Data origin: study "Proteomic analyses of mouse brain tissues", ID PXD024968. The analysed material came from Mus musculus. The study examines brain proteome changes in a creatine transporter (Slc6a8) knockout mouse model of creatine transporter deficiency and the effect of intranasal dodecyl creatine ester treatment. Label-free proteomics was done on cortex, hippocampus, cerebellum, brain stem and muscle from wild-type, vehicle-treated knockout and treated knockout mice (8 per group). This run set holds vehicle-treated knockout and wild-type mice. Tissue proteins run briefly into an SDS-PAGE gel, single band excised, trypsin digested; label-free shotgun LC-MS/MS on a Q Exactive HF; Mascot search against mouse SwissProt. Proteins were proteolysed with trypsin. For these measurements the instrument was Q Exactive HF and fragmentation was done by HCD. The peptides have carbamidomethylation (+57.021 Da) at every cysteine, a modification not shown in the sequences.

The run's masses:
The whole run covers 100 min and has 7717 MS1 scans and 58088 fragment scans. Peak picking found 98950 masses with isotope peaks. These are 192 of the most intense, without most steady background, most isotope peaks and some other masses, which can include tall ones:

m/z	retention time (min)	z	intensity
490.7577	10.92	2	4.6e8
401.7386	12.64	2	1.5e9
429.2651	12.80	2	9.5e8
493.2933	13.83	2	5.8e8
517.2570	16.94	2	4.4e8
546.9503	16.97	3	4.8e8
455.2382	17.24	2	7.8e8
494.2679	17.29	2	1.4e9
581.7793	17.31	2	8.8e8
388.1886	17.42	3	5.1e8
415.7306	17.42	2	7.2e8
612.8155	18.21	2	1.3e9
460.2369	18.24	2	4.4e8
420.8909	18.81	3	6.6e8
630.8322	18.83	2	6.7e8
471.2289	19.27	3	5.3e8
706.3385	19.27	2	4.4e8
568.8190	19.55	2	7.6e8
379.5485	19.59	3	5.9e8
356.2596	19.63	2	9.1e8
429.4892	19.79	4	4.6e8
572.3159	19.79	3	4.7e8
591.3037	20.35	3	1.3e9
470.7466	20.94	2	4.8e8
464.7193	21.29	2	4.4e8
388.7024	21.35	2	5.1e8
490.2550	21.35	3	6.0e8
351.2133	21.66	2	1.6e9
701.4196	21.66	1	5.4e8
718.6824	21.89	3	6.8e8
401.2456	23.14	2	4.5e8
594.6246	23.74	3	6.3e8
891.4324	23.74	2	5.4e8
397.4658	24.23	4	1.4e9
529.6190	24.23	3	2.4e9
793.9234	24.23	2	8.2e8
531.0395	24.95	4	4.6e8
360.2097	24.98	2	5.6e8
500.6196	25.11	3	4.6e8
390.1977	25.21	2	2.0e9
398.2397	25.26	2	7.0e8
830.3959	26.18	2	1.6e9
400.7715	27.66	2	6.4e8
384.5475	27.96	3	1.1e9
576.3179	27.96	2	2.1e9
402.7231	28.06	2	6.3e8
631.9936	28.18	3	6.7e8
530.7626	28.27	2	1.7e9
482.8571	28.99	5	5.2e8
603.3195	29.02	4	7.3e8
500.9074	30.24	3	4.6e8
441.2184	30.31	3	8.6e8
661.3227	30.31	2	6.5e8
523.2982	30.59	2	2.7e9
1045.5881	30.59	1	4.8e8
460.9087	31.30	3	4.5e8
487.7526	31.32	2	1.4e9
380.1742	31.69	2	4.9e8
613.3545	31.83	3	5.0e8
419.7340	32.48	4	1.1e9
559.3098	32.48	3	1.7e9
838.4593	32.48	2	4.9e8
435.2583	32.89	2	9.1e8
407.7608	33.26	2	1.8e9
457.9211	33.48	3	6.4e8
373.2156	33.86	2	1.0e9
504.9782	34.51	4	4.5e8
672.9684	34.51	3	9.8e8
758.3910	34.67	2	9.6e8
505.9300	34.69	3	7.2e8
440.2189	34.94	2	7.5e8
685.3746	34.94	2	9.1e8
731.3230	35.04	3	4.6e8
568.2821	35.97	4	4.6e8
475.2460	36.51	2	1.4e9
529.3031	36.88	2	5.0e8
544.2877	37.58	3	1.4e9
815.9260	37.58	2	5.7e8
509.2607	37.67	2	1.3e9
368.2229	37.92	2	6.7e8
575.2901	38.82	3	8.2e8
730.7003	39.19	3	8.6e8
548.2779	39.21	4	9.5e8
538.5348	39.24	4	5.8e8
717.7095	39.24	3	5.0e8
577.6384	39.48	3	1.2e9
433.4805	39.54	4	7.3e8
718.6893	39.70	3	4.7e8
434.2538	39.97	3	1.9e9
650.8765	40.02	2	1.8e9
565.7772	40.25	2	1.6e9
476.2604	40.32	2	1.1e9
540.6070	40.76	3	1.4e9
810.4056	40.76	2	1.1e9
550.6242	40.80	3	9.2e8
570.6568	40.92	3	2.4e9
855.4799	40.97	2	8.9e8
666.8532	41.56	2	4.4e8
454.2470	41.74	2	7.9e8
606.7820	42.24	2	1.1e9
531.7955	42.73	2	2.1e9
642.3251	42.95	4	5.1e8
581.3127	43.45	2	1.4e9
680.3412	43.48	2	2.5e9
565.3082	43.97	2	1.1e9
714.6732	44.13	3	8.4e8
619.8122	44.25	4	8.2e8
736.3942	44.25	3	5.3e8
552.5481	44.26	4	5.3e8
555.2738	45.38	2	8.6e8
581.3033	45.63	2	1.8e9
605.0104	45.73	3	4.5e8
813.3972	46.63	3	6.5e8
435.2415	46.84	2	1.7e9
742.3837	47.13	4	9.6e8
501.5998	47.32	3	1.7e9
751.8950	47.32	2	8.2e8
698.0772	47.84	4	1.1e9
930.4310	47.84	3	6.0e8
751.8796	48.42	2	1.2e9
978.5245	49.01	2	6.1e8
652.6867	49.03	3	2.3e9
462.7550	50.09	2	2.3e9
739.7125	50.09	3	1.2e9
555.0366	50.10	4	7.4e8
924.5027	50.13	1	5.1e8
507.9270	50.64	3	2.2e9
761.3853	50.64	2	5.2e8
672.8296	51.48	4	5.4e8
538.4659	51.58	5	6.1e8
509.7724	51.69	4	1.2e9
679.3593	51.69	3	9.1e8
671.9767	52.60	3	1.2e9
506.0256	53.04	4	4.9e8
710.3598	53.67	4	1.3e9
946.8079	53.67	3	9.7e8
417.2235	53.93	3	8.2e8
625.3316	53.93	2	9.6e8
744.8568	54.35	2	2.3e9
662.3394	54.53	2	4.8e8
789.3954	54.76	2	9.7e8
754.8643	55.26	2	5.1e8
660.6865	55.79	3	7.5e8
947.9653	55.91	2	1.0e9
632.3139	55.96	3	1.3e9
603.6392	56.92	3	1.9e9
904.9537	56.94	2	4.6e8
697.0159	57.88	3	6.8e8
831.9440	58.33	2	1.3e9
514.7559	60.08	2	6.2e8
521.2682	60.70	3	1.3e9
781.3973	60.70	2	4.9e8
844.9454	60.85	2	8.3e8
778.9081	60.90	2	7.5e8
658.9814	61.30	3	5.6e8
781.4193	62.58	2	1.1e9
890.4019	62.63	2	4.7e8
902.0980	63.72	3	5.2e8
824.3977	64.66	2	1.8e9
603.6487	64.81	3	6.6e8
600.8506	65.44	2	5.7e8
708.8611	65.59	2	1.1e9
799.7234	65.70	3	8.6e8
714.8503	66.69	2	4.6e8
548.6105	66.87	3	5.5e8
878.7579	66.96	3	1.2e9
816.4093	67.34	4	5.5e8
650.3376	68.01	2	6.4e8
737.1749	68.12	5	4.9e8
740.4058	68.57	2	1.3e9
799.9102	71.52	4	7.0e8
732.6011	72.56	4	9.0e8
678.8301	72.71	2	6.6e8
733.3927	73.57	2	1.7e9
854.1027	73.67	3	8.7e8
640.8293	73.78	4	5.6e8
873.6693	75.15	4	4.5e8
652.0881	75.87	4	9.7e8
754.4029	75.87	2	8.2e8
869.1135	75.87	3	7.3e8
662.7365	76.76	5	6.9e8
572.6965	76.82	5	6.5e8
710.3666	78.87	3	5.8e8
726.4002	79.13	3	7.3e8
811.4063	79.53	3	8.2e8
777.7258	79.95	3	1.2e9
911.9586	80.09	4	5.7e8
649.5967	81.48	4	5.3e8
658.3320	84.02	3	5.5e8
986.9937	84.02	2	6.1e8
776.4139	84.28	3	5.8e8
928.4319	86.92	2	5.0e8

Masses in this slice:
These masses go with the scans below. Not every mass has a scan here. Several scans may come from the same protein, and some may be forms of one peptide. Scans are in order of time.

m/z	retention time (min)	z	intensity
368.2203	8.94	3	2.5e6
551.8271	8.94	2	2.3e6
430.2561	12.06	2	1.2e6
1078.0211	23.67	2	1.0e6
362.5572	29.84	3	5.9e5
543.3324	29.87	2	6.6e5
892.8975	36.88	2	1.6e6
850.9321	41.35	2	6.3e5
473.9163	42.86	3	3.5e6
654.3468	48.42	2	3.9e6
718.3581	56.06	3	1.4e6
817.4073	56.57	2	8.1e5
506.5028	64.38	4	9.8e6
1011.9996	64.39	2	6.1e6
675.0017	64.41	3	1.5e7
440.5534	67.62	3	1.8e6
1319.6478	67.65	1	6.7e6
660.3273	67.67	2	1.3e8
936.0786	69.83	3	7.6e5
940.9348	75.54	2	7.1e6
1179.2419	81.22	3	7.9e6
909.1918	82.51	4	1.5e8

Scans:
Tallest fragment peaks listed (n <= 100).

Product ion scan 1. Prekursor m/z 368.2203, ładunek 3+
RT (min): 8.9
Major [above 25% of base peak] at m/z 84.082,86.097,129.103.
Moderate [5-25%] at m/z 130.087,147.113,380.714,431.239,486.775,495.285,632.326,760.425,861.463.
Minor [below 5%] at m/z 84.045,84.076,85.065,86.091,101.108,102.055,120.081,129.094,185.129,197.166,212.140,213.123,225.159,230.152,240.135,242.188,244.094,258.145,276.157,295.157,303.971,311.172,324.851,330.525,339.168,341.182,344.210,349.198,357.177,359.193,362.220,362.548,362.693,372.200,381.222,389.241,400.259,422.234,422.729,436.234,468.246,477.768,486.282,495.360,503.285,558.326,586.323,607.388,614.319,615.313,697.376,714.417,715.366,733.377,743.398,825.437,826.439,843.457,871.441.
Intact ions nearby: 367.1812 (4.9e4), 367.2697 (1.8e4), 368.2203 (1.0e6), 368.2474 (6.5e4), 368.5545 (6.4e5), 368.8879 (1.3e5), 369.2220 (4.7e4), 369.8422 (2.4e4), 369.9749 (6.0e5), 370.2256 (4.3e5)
ID: LKTKENLEK (prob. 99%)
Source protein: Caveolae-associated protein 1 (Cavin1, O54724)
Interpreted peaks:
imm. E-H2O	84.045
imm. K-NH3	84.082
imm. L/I	86.097
imm. K	101.108
imm. E	102.055
y1-H2O	129.103
y1-NH3	130.087
y1	147.113
int KT-H2O	212.140
b2-NH3	225.159
int KT	230.152
b2	242.188
int EN	244.094
y2-H2O	258.145
y2	276.157
y8^3	330.525
int ENL-H2O	339.168
int TKE-H2O	341.182
b6-NH3^2	349.198
int ENL	357.177
int TKE	359.193
precursor-H2O^3	362.220
precursor-NH3^3	362.548
y6-NH3^2	372.200
y6^2	380.714
y3	389.241
y7-H2O^2	422.234
y7-NH3^2	422.729
y7^2	431.239
y8-H2O^2	486.282
y8-NH3^2	486.775
y8^2	495.285
y4	503.285
y5-H2O	614.319
y5	632.326
b6	714.417
y6-NH3	743.398
y6	760.425
y7-H2O	843.457
y7	861.463

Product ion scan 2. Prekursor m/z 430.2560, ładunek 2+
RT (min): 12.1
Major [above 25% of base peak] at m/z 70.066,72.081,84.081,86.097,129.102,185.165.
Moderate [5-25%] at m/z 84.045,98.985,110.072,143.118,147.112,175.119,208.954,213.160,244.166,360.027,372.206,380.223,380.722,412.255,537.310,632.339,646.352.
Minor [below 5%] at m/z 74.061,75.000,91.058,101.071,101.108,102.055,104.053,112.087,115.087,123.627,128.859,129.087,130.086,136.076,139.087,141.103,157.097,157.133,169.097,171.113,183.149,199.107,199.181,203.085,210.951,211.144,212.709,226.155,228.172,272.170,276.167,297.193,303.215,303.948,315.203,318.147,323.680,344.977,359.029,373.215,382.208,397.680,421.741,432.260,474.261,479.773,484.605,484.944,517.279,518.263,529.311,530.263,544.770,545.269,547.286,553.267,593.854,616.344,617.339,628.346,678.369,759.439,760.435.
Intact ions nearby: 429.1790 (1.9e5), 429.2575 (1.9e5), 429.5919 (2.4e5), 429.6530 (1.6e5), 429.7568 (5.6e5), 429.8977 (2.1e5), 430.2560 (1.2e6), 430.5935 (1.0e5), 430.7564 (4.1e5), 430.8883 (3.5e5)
ID: VKGYPAPK (prob. 99%)
Source protein: Obscurin (Obscn, A2AAJ9)
Interpreted peaks:
imm. P	70.066
imm. V	72.081
imm. K-NH3	84.081
imm. K	101.108
y1-H2O	129.102
y1-NH3	130.086
imm. Y	136.076
y1	147.112
b2-NH3	211.144
y2-H2O	226.155
b2	228.172
y2	244.166
y3-H2O	297.193
y3	315.203
int GYP	318.147
y7-NH3^2	372.206
y7^2	380.722
y4	412.255
precursor-NH3^2	421.741
b6	616.344
y6	632.339
y7	760.435

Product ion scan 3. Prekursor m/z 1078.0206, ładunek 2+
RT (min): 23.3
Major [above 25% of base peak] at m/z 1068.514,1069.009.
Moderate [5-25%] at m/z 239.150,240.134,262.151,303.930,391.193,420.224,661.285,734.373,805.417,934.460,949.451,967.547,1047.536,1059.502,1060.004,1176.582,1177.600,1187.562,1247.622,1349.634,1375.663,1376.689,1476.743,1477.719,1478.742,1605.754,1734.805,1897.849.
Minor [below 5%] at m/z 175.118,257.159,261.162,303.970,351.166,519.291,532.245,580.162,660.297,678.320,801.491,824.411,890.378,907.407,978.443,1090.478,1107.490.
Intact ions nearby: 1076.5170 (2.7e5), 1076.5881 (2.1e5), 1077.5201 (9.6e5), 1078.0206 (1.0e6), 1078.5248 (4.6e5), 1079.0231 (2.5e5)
ID: no confident match
Some peaks fit a peptide that may have been co-isolated: QKYEETQAELEASQKESR (2+, m/z 1077.52): y1 175.118, b2 257.159, y2 262.151, y3 391.193, b3 420.224, y4 519.291, y7 805.417, y8 934.460, y9 1047.536, b9 1107.490, y10 1176.582, y11 1247.622, y15 1734.805

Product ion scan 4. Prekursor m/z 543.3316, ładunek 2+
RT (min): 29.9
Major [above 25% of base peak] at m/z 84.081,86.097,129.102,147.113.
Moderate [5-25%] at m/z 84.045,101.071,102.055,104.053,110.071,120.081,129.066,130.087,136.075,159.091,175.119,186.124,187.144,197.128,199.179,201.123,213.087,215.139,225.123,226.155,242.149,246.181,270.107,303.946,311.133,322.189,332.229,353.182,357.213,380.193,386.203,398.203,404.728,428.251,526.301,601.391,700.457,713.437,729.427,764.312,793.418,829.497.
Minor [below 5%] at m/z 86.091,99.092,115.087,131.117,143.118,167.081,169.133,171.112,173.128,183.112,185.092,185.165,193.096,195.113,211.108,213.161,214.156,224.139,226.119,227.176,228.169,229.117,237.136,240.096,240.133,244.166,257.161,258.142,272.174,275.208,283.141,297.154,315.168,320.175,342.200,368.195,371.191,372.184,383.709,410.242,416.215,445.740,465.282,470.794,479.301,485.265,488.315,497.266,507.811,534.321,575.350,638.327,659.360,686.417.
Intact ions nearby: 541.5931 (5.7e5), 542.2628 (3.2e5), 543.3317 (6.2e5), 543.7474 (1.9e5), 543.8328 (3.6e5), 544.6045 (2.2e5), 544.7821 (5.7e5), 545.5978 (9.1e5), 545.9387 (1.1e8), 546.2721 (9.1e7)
ID: AGKEVLLEVK (prob. 99%)
Source protein: Beta-1-syntrophin (Sntb1, Q99L88) (or a close relative)
Interpreted peaks:
imm. E-H2O	84.045
imm. K-NH3	84.081
imm. L/I	86.097
a2	101.071
imm. E	102.055
b2	129.066
y1-H2O	129.102
y1-NH3	130.087
y1	147.113
y2-H2O	228.169
b3-NH3	240.133
y2	246.181
b3	257.161
int GKE-H2O	297.154
int GKE	315.168
int EVL	342.200
y3-H2O	357.213
b4-H2O	368.195
b4	386.203
y8-NH3^2	470.794
y8^2	479.301
b5	485.265
y4	488.315
y9^2	507.811
precursor-H2O^2	534.321
y5	601.391
y6	700.457
y7	829.497

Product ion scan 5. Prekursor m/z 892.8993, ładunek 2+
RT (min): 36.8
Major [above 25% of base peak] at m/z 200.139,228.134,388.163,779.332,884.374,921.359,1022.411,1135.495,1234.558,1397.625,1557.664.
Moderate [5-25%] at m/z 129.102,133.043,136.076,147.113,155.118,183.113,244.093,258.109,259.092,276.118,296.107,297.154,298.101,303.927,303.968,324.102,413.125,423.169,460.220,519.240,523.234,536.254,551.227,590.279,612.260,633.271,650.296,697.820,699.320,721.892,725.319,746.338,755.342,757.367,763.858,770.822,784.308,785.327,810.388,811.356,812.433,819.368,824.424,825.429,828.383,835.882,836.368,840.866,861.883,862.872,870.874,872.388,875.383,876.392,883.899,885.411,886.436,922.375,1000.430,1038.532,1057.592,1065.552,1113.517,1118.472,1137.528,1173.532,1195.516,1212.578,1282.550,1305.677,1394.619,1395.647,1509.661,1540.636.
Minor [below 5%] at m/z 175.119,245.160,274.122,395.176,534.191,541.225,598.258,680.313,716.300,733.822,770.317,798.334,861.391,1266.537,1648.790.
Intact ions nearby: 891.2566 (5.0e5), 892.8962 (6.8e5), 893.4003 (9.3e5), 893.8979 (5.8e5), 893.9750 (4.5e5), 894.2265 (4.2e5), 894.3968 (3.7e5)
ID: unidentified

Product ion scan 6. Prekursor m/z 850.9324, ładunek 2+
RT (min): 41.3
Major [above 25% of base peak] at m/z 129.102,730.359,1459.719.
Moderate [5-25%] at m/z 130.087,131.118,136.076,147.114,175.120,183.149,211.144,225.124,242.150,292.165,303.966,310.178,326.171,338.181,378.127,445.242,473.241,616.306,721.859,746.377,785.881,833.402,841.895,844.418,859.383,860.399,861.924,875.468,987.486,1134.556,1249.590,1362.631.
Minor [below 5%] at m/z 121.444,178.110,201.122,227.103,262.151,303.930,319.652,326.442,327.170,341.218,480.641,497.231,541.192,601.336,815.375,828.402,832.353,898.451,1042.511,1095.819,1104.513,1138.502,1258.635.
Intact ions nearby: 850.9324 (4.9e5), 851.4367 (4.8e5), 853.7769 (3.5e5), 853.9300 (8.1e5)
ID: LQPLDFKENPEQSR (prob. 98%)
Source protein: Antithrombin-III (Serpinc1, P32261)
Interpreted peaks:
y1	175.120
int PL-CO	183.149
int PL	211.144
b2-NH3	225.124
int PE	227.103
b2	242.150
y2	262.151
int PLD	326.171
int PLDF	473.241
int PLDFK	601.336
y5	616.306
y13-NH3^2	785.881
y8	987.486
y9	1134.556
y10	1249.590
y12	1459.719

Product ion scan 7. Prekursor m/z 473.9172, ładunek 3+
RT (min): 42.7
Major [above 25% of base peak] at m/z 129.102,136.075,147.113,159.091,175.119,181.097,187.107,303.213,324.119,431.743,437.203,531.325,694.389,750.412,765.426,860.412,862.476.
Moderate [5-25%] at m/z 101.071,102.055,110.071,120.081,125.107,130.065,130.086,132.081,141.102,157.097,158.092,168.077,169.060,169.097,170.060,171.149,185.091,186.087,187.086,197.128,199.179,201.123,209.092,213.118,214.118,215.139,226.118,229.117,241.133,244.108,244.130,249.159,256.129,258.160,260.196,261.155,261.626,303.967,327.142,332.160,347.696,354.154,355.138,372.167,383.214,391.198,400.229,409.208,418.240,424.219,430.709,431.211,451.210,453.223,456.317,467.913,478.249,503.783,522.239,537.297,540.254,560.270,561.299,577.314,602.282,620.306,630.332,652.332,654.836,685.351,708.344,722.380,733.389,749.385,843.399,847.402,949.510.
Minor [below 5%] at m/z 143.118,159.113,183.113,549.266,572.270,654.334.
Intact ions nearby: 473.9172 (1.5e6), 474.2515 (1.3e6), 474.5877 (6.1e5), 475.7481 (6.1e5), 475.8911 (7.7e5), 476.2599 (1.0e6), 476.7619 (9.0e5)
ID: QGWVSPAYLDKR (prob. 99%)
Source protein: Obscurin (Obscn, A2AAJ9)
Interpreted peaks:
a1	101.071
imm. Y	136.075
int PA-CO	141.102
int SP-CO	157.097
a2	158.092
imm. W	159.091
int VS-CO	159.113
b2-H2O	168.077
b2-NH3	169.060
int PA	169.097
y1	175.119
int SP	185.091
b2	186.087
int VS	187.107
int LD-CO	201.123
int LD	229.117
int GW	244.108
int DK	244.130
int SPA	256.129
y2	303.213
int PAY	332.160
y5^2	347.696
b3-H2O	354.154
b3-NH3	355.138
b3	372.167
y6^2	383.214
y3-H2O	400.229
y3	418.240
y7^2	431.743
b4-H2O	453.223
precursor-H2O^3	467.913
y4	531.325
b5-H2O	540.254
int PAYLD	560.270
y5	694.389
b7-H2O	708.344
y6	765.426
y7	862.476
y8	949.510

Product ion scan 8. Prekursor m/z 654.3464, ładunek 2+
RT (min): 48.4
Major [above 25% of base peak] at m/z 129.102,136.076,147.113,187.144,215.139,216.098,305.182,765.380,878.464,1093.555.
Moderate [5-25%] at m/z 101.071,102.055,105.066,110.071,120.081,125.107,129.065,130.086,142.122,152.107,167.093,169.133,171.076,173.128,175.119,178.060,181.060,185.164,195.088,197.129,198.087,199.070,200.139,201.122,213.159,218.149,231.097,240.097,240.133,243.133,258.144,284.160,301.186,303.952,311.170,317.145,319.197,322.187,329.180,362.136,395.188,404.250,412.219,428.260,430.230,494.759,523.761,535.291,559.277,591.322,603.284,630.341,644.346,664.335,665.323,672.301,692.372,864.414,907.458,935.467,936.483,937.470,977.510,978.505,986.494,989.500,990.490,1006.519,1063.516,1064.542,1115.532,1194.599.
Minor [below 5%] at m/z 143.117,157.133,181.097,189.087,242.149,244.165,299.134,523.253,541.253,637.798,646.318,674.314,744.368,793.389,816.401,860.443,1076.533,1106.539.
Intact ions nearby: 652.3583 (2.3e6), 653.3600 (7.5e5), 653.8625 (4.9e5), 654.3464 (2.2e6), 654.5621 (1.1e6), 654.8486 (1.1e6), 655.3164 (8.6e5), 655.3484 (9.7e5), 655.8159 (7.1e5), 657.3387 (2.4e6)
ID: LTSQITEMVSAK (prob. 99%)
Source protein: Obscurin (Obscn, A2AAJ9)
Interpreted peaks:
imm. Q	101.071
imm. E	102.055
y1-H2O	129.102
y1-NH3	130.086
y1	147.113
int TS-H2O	171.076
a2	187.144
int TS	189.087
b2-H2O	197.129
int SQ-H2O	198.087
y2-H2O	200.139
y2-NH3	201.122
b2	215.139
int SQ	216.098
y2	218.149
int TE	231.097
int VSA-H2O	240.133
int QI	242.149
int VSA	258.144
b3-H2O	284.160
int TSQ-H2O	299.134
y3	305.182
int SQI-H2O	311.170
int TSQ	317.145
int SQI	329.180
int TEM	362.136
y4	404.250
b4-H2O	412.219
b4	430.230
y9-H2O^2	494.759
y5	535.291
y6-H2O	646.318
y6	664.335
y7	765.380
y8	878.464
b9-NH3	986.494
y9-NH3	989.500
y9	1006.519
y10-NH3	1076.533
y10	1093.555
y11	1194.599

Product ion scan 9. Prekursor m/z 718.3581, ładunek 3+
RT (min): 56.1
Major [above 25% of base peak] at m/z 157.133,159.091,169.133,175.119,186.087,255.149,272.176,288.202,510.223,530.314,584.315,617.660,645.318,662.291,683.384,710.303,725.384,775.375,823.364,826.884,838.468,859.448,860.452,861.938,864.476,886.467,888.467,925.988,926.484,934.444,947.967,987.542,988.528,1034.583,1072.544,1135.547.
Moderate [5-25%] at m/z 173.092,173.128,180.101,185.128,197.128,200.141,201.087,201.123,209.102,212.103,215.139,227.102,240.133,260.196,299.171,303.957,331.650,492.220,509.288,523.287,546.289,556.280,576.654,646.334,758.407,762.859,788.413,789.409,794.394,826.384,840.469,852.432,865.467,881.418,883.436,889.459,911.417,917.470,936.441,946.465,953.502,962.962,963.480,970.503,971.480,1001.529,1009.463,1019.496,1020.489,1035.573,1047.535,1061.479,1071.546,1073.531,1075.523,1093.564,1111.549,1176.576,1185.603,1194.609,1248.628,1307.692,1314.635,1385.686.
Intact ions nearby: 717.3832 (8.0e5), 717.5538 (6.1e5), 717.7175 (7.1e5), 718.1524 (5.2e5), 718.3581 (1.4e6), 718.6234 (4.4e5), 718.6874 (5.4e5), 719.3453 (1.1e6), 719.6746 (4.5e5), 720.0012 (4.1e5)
ID: GAGDEDLIM[+15.9949]LDIYAIEELR at M+1 (prob. 25%) or TALYNESKPPFSNASSGGAVR (prob. 10%)
Source protein: Alanine--tRNA ligase, cytoplasmic (Aars1, Q8BGQ7), if the peptide is right
Interpreted peaks (top candidate):
y1	175.119
b3	186.087
y2	288.202
y4	546.289
y15-H2O^2	917.470
y15^2	926.484

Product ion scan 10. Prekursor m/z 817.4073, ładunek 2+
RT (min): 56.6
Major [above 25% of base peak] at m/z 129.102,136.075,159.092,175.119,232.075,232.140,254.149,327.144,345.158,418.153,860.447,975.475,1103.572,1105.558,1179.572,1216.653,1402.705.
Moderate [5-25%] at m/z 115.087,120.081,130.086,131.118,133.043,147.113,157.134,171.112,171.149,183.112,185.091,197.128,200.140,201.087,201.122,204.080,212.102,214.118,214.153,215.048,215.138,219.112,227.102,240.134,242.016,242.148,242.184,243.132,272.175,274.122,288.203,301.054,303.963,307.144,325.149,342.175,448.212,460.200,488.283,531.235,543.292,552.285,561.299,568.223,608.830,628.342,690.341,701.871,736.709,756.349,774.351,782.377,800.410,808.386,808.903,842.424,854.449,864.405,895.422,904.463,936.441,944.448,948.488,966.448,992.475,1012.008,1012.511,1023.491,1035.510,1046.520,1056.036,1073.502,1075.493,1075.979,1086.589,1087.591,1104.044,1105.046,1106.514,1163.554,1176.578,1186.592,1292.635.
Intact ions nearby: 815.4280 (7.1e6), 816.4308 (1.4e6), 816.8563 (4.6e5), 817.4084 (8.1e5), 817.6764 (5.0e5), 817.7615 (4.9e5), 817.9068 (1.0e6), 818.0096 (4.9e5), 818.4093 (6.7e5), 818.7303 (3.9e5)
ID: ACWLKDGIELTDGR (prob. 99%)
Source protein: Obscurin (Obscn, A2AAJ9)
Interpreted peaks:
imm. C(cam)	133.043
imm. W	159.092
int GI	171.112
y1	175.119
int LT-H2O	197.128
a2	204.080
int LT	215.138
b2	232.075
y2	232.140
int LK	242.184
int IE	243.132
b3	418.153
y4	448.212
int CWL	460.200
b4	531.235
y5-H2O	543.292
y10^2	552.285
y5	561.299
y11^2	608.830
y6	690.341
y12^2	701.871
b6-H2O	756.349
b6	774.351
precursor-H2O^2	808.386
precursor-NH3^2	808.903
y8-H2O	842.424
y8	860.447
b8	944.448
y9	975.475
b9	1073.502
y10	1103.572
b10	1186.592
y11	1216.653

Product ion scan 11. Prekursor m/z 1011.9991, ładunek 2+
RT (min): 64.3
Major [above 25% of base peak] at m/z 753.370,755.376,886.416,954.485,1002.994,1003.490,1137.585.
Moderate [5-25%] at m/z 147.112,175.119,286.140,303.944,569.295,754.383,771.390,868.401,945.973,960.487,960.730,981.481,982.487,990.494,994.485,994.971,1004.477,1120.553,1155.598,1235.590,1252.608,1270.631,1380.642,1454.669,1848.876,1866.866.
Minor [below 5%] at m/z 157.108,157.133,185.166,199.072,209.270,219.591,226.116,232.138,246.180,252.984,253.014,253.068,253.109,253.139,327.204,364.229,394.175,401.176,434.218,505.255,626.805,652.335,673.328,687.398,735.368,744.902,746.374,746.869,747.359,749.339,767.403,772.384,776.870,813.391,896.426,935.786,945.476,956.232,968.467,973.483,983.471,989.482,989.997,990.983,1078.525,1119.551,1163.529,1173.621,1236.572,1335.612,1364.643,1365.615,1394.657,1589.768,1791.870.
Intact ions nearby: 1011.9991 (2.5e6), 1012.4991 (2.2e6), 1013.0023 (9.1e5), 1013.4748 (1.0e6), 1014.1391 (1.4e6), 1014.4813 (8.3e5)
ID: DGIIDKEDLRDTFAAMGR (prob. 99%)
Source protein: Myosin regulatory light chain 11 (Myl11, P97457)
Interpreted peaks:
y1-H2O	157.108
y1	175.119
y2	232.138
b3	286.140
y4	434.218
y5	505.255
y10^2	569.295
y11^2	626.805
y7-H2O	735.368
y13-H2O^2	746.374
y13-NH3^2	746.869
y7	753.370
y13^2	755.376
b7	771.390
y8	868.401
b8	886.416
b16^2	896.426
y17-H2O^2	945.476
y17-NH3^2	945.973
y17^2	954.485
b9-H2O	981.481
precursor-H2O^2	1002.994
precursor-NH3^2	1003.490
y10-NH3	1120.553
y10	1137.585
b10	1155.598
y11-NH3	1235.590
y11	1252.608
b11	1270.631
b14	1589.768
b16	1791.870
b17	1848.876

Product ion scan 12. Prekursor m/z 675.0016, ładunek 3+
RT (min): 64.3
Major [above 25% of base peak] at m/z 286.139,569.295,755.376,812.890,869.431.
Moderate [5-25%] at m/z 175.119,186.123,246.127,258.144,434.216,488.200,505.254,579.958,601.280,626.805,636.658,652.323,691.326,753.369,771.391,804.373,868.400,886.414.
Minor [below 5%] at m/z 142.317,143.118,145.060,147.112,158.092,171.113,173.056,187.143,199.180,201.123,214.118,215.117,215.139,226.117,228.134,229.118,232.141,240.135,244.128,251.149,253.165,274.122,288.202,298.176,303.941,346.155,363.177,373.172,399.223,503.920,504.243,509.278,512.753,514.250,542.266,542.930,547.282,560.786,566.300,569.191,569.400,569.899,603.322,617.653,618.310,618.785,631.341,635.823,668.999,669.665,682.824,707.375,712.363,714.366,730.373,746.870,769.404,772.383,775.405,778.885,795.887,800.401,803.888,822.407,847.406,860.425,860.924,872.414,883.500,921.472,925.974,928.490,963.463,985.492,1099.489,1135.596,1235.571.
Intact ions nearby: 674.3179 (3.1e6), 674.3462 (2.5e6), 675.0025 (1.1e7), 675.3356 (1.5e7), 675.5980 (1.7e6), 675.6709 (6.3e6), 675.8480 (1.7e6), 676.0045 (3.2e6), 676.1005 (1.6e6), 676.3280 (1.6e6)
The same neutral mass as scan 11, in a different charge state and at about the same time. The peaks in common include that scan's y2, y4, y5, y7, y8, y10^2, y11^2 and y13^2.
ID: DGIIDKEDLRDTFAAMGR (prob. 99%)
Source protein: Myosin regulatory light chain 11 (Myl11, P97457)
Interpreted peaks:
int GI-CO	143.118
a2	145.060
y1-NH3	158.092
int GI	171.113
b2	173.056
y1	175.119
int ID-CO	201.123
int ID	229.118
y2	232.141
int DK	244.128
a3	258.144
int AAM	274.122
b3	286.139
y3-NH3	346.155
y3	363.177
int DKE	373.172
b4	399.223
y4	434.216
int DKED	488.200
y9-NH3^2	504.243
y5	505.254
y9^2	512.753
b5	514.250
y10-NH3^2	560.786
y10^2	569.295
y15^3	579.958
y16^3	617.653
y11^2	626.805
b11^2	635.823
y17^3	636.658
y6	652.323
precursor-H2O^3	668.999
y12^2	691.326
y13-NH3^2	746.870
y7	753.369
y13^2	755.376
b7	771.391
y14-H2O^2	803.888
y14-NH3^2	804.373
y14^2	812.890
y15-H2O^2	860.425
y15-NH3^2	860.924
y8	868.400
y15^2	869.431
b8	886.414
y16^2	925.974
y11-NH3	1235.571

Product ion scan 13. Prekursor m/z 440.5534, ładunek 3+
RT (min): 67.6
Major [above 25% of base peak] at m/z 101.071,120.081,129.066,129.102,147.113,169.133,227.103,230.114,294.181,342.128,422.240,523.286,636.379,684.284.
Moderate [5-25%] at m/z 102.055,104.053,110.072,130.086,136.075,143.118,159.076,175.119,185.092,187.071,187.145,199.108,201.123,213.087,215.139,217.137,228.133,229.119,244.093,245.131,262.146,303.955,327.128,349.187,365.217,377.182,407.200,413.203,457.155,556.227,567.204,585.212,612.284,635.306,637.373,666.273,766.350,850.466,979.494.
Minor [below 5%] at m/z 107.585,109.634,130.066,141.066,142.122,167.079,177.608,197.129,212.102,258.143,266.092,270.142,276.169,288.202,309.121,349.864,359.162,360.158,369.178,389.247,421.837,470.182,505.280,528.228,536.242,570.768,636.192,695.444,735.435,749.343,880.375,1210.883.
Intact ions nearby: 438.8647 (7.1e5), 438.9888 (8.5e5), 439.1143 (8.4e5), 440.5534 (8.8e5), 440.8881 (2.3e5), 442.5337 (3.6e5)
ID: GADPEDVITGAFK (prob. 99%)
Source protein: Myosin regulatory light chain 11 (Myl11, P97457)
Interpreted peaks:
a2	101.071
imm. E	102.055
imm. F	120.081
b2	129.066
y1-H2O	129.102
y1-NH3	130.086
int TG-H2O	141.066
y1	147.113
int TG	159.076
int DP-CO	185.092
int AD	187.071
int IT-CO	187.145
int IT-H2O	197.129
int PE-CO	199.108
int TGA-H2O	212.102
int DP	213.087
int IT	215.139
int PE	227.103
int TGA	230.114
b3	244.093
y5^2	262.146
y2-H2O	276.169
y2	294.181
int DPE	342.128
y3	365.217
int TGAF	377.182
y4	422.240
int DPED	457.155
b5	470.182
y5-H2O	505.280
y5	523.286
b6-H2O	567.204
b6	585.212
y6	636.379
b7-H2O	666.273
b7	684.284
y7	735.435
y8	850.466
y9	979.494

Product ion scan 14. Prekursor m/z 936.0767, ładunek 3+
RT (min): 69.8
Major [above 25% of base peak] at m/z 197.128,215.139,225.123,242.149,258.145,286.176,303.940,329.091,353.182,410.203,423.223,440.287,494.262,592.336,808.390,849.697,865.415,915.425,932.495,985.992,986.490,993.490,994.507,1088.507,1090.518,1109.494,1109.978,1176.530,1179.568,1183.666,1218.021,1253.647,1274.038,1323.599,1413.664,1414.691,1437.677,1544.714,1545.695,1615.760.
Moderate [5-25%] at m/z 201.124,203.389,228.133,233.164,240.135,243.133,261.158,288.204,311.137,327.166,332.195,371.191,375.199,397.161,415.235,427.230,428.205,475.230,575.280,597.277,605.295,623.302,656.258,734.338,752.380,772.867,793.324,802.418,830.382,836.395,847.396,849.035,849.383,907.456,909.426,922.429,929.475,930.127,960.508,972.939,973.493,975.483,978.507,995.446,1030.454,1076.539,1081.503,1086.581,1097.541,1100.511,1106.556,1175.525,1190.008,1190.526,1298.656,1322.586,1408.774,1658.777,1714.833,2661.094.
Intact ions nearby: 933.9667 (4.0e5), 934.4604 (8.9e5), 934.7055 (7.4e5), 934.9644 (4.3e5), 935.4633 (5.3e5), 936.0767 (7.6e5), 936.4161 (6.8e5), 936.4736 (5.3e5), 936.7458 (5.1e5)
ID: ELQGCGTDDDVAMCFIKNQEAFEK at M+1 (prob. 99%)
Source protein: Obscurin (Obscn, A2AAJ9)
Interpreted peaks:
a2	215.139
b2-H2O	225.123
b2	243.133
y2-H2O	258.145
b3-H2O	353.182
b3	371.191
b4-H2O	410.203
y3	423.223
y4	494.262
y5-H2O	605.295
y5	623.302
y6-NH3	734.338
y12^2	772.867
y13^2	808.390
y7-H2O	847.396
y7	865.415
y15^2	915.425
y16^2	972.939
y8-H2O	975.483
y8	993.490
y17^2	1030.454
y19^2	1109.494
y21^2	1218.021
y10	1253.647
y11	1413.664
y12	1544.714
y13	1615.760
y14	1714.833

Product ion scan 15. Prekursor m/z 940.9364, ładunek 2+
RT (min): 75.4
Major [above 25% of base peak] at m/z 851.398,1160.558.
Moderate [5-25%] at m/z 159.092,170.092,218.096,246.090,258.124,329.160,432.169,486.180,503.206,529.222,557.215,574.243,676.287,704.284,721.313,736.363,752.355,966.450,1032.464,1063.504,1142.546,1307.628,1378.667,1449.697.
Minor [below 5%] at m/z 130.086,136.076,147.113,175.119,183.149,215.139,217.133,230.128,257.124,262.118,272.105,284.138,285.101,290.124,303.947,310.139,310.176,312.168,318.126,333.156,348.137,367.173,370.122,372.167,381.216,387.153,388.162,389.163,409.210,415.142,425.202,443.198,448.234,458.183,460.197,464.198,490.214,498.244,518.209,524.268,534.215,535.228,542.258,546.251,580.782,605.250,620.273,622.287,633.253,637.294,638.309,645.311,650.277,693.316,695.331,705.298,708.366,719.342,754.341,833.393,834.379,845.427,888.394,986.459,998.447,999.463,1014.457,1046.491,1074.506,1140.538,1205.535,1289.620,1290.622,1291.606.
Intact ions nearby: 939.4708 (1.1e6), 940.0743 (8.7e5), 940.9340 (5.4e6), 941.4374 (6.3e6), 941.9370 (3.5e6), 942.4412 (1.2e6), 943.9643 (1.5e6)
ID: NMWAAFPPDVGGNVDYK (prob. 99%)
Source protein: Myosin regulatory light chain 11 (Myl11, P97457)
Interpreted peaks:
y1-NH3	130.086
imm. Y	136.076
y1	147.113
imm. W	159.092
a2	218.096
int WA-CO	230.128
b2	246.090
int WA	258.124
int PPD	310.139
y2	310.176
int MW	318.126
int WAA	329.160
int MWA	389.163
int PPDV	409.210
b3-NH3	415.142
y3	425.202
b3	432.169
int MWAA	460.197
b4-NH3	486.180
b4	503.206
y4	524.268
a5	546.251
b5-NH3	557.215
b5	574.243
y11^2	580.782
y5	638.309
y12-H2O^2	645.311
a6	693.316
y6	695.331
b6-NH3	704.284
b6	721.313
y7	752.355
y9	966.450
y10	1063.504
y11-H2O	1142.546
y11	1160.558
y12-H2O	1289.620
y12-H2O M+1	1290.622
y12	1307.628
y13	1378.667
y14	1449.697

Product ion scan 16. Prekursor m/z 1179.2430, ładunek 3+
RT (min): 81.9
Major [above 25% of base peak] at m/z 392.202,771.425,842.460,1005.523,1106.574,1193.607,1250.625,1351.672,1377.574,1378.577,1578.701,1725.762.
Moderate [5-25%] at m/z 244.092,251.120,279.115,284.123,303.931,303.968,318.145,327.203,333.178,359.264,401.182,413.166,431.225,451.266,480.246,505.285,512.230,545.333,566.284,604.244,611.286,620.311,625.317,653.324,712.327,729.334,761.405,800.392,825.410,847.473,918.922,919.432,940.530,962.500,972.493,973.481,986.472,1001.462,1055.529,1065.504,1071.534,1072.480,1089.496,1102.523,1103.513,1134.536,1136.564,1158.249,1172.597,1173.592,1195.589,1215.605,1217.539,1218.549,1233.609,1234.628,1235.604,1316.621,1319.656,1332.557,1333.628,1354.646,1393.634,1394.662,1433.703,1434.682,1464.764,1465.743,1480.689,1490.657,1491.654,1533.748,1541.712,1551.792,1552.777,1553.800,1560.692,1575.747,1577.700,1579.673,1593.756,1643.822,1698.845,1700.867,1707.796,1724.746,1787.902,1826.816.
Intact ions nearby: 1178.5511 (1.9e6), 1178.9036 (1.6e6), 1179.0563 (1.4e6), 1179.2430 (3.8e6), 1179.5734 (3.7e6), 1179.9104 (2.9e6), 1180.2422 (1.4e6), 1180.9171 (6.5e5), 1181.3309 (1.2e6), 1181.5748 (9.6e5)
ID: MFIIDKVDGDVCSLNEFSITGSTYAPEGEVLK at M+1 (prob. 90%)
Source protein: Sarcoplasmic/endoplasmic reticulum calcium ATPase 1 (Atp2a1, Q8R429)
Interpreted peaks:
int NE	244.092
a2	251.120
b2	279.115
int PEG	284.123
y3	359.264
b3	392.202
int PEGE	413.166
b4	505.285
y5	545.333
b5	620.311
int PEGEVL	625.317
y7	771.425
y8	842.460
b7	847.473
b16^2	918.922
b16^2 M+1	919.432
b8	962.500
y9	1005.523
y20^2	1071.534
y10	1106.574
b10	1134.536
y11	1193.607
b11-H2O	1215.605
b11	1233.609
y12	1250.625
y13	1351.672
b12	1393.634
y14	1464.764
b13	1480.689
y15	1551.792
b14-H2O	1575.747
b14	1593.756
y16	1698.845
b15	1707.796

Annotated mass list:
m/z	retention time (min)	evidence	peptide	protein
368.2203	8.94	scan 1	LKTKENLEK	Cavin1
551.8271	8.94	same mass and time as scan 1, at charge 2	LKTKENLEK	Cavin1
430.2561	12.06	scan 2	VKGYPAPK	Obscn
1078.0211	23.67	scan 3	unlabelled	-
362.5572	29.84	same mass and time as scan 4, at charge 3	AGKEVLLEVK	Sntb1 (or a close relative)
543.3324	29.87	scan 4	AGKEVLLEVK	Sntb1 (or a close relative)
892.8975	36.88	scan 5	unlabelled	-
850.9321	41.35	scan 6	LQPLDFKENPEQSR	Serpinc1
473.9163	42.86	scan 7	QGWVSPAYLDKR	Obscn
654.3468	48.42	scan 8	LTSQITEMVSAK	Obscn
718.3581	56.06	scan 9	GAGDEDLIM[+15.9949]LDIYAIEELR at M+1 (only a guess)	Aars1, if the peptide is right
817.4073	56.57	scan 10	ACWLKDGIELTDGR	Obscn
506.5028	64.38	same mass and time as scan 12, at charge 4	DGIIDKEDLRDTFAAMGR	Myl11
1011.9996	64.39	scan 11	DGIIDKEDLRDTFAAMGR	Myl11
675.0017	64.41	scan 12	DGIIDKEDLRDTFAAMGR	Myl11
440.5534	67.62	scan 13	GADPEDVITGAFK	Myl11
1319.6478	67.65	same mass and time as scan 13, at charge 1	GADPEDVITGAFK	Myl11
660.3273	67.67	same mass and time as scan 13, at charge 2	GADPEDVITGAFK	Myl11
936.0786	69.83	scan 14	ELQGCGTDDDVAMCFIKNQEAFEK at M+1	Obscn
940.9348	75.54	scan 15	NMWAAFPPDVGGNVDYK	Myl11
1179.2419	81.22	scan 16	MFIIDKVDGDVCSLNEFSITGSTYAPEGEVLK at M+1	Atp2a1
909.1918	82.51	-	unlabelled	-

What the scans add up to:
- Scans 2, 7, 8, 10 and 14: 5 peptides of Obscurin (Obscn, A2AAJ9). These scans cover residues 5878-5891, 6233-6240, 6488-6499, 6603-6614 and 6706-6729 of its 8886 residues.
- Scans 11, 12, 13 and 15: 3 peptides of Myosin regulatory light chain 11 (Myl11, P97457). These scans cover residues 42-59, 93-105 and 138-154 of its 169 residues.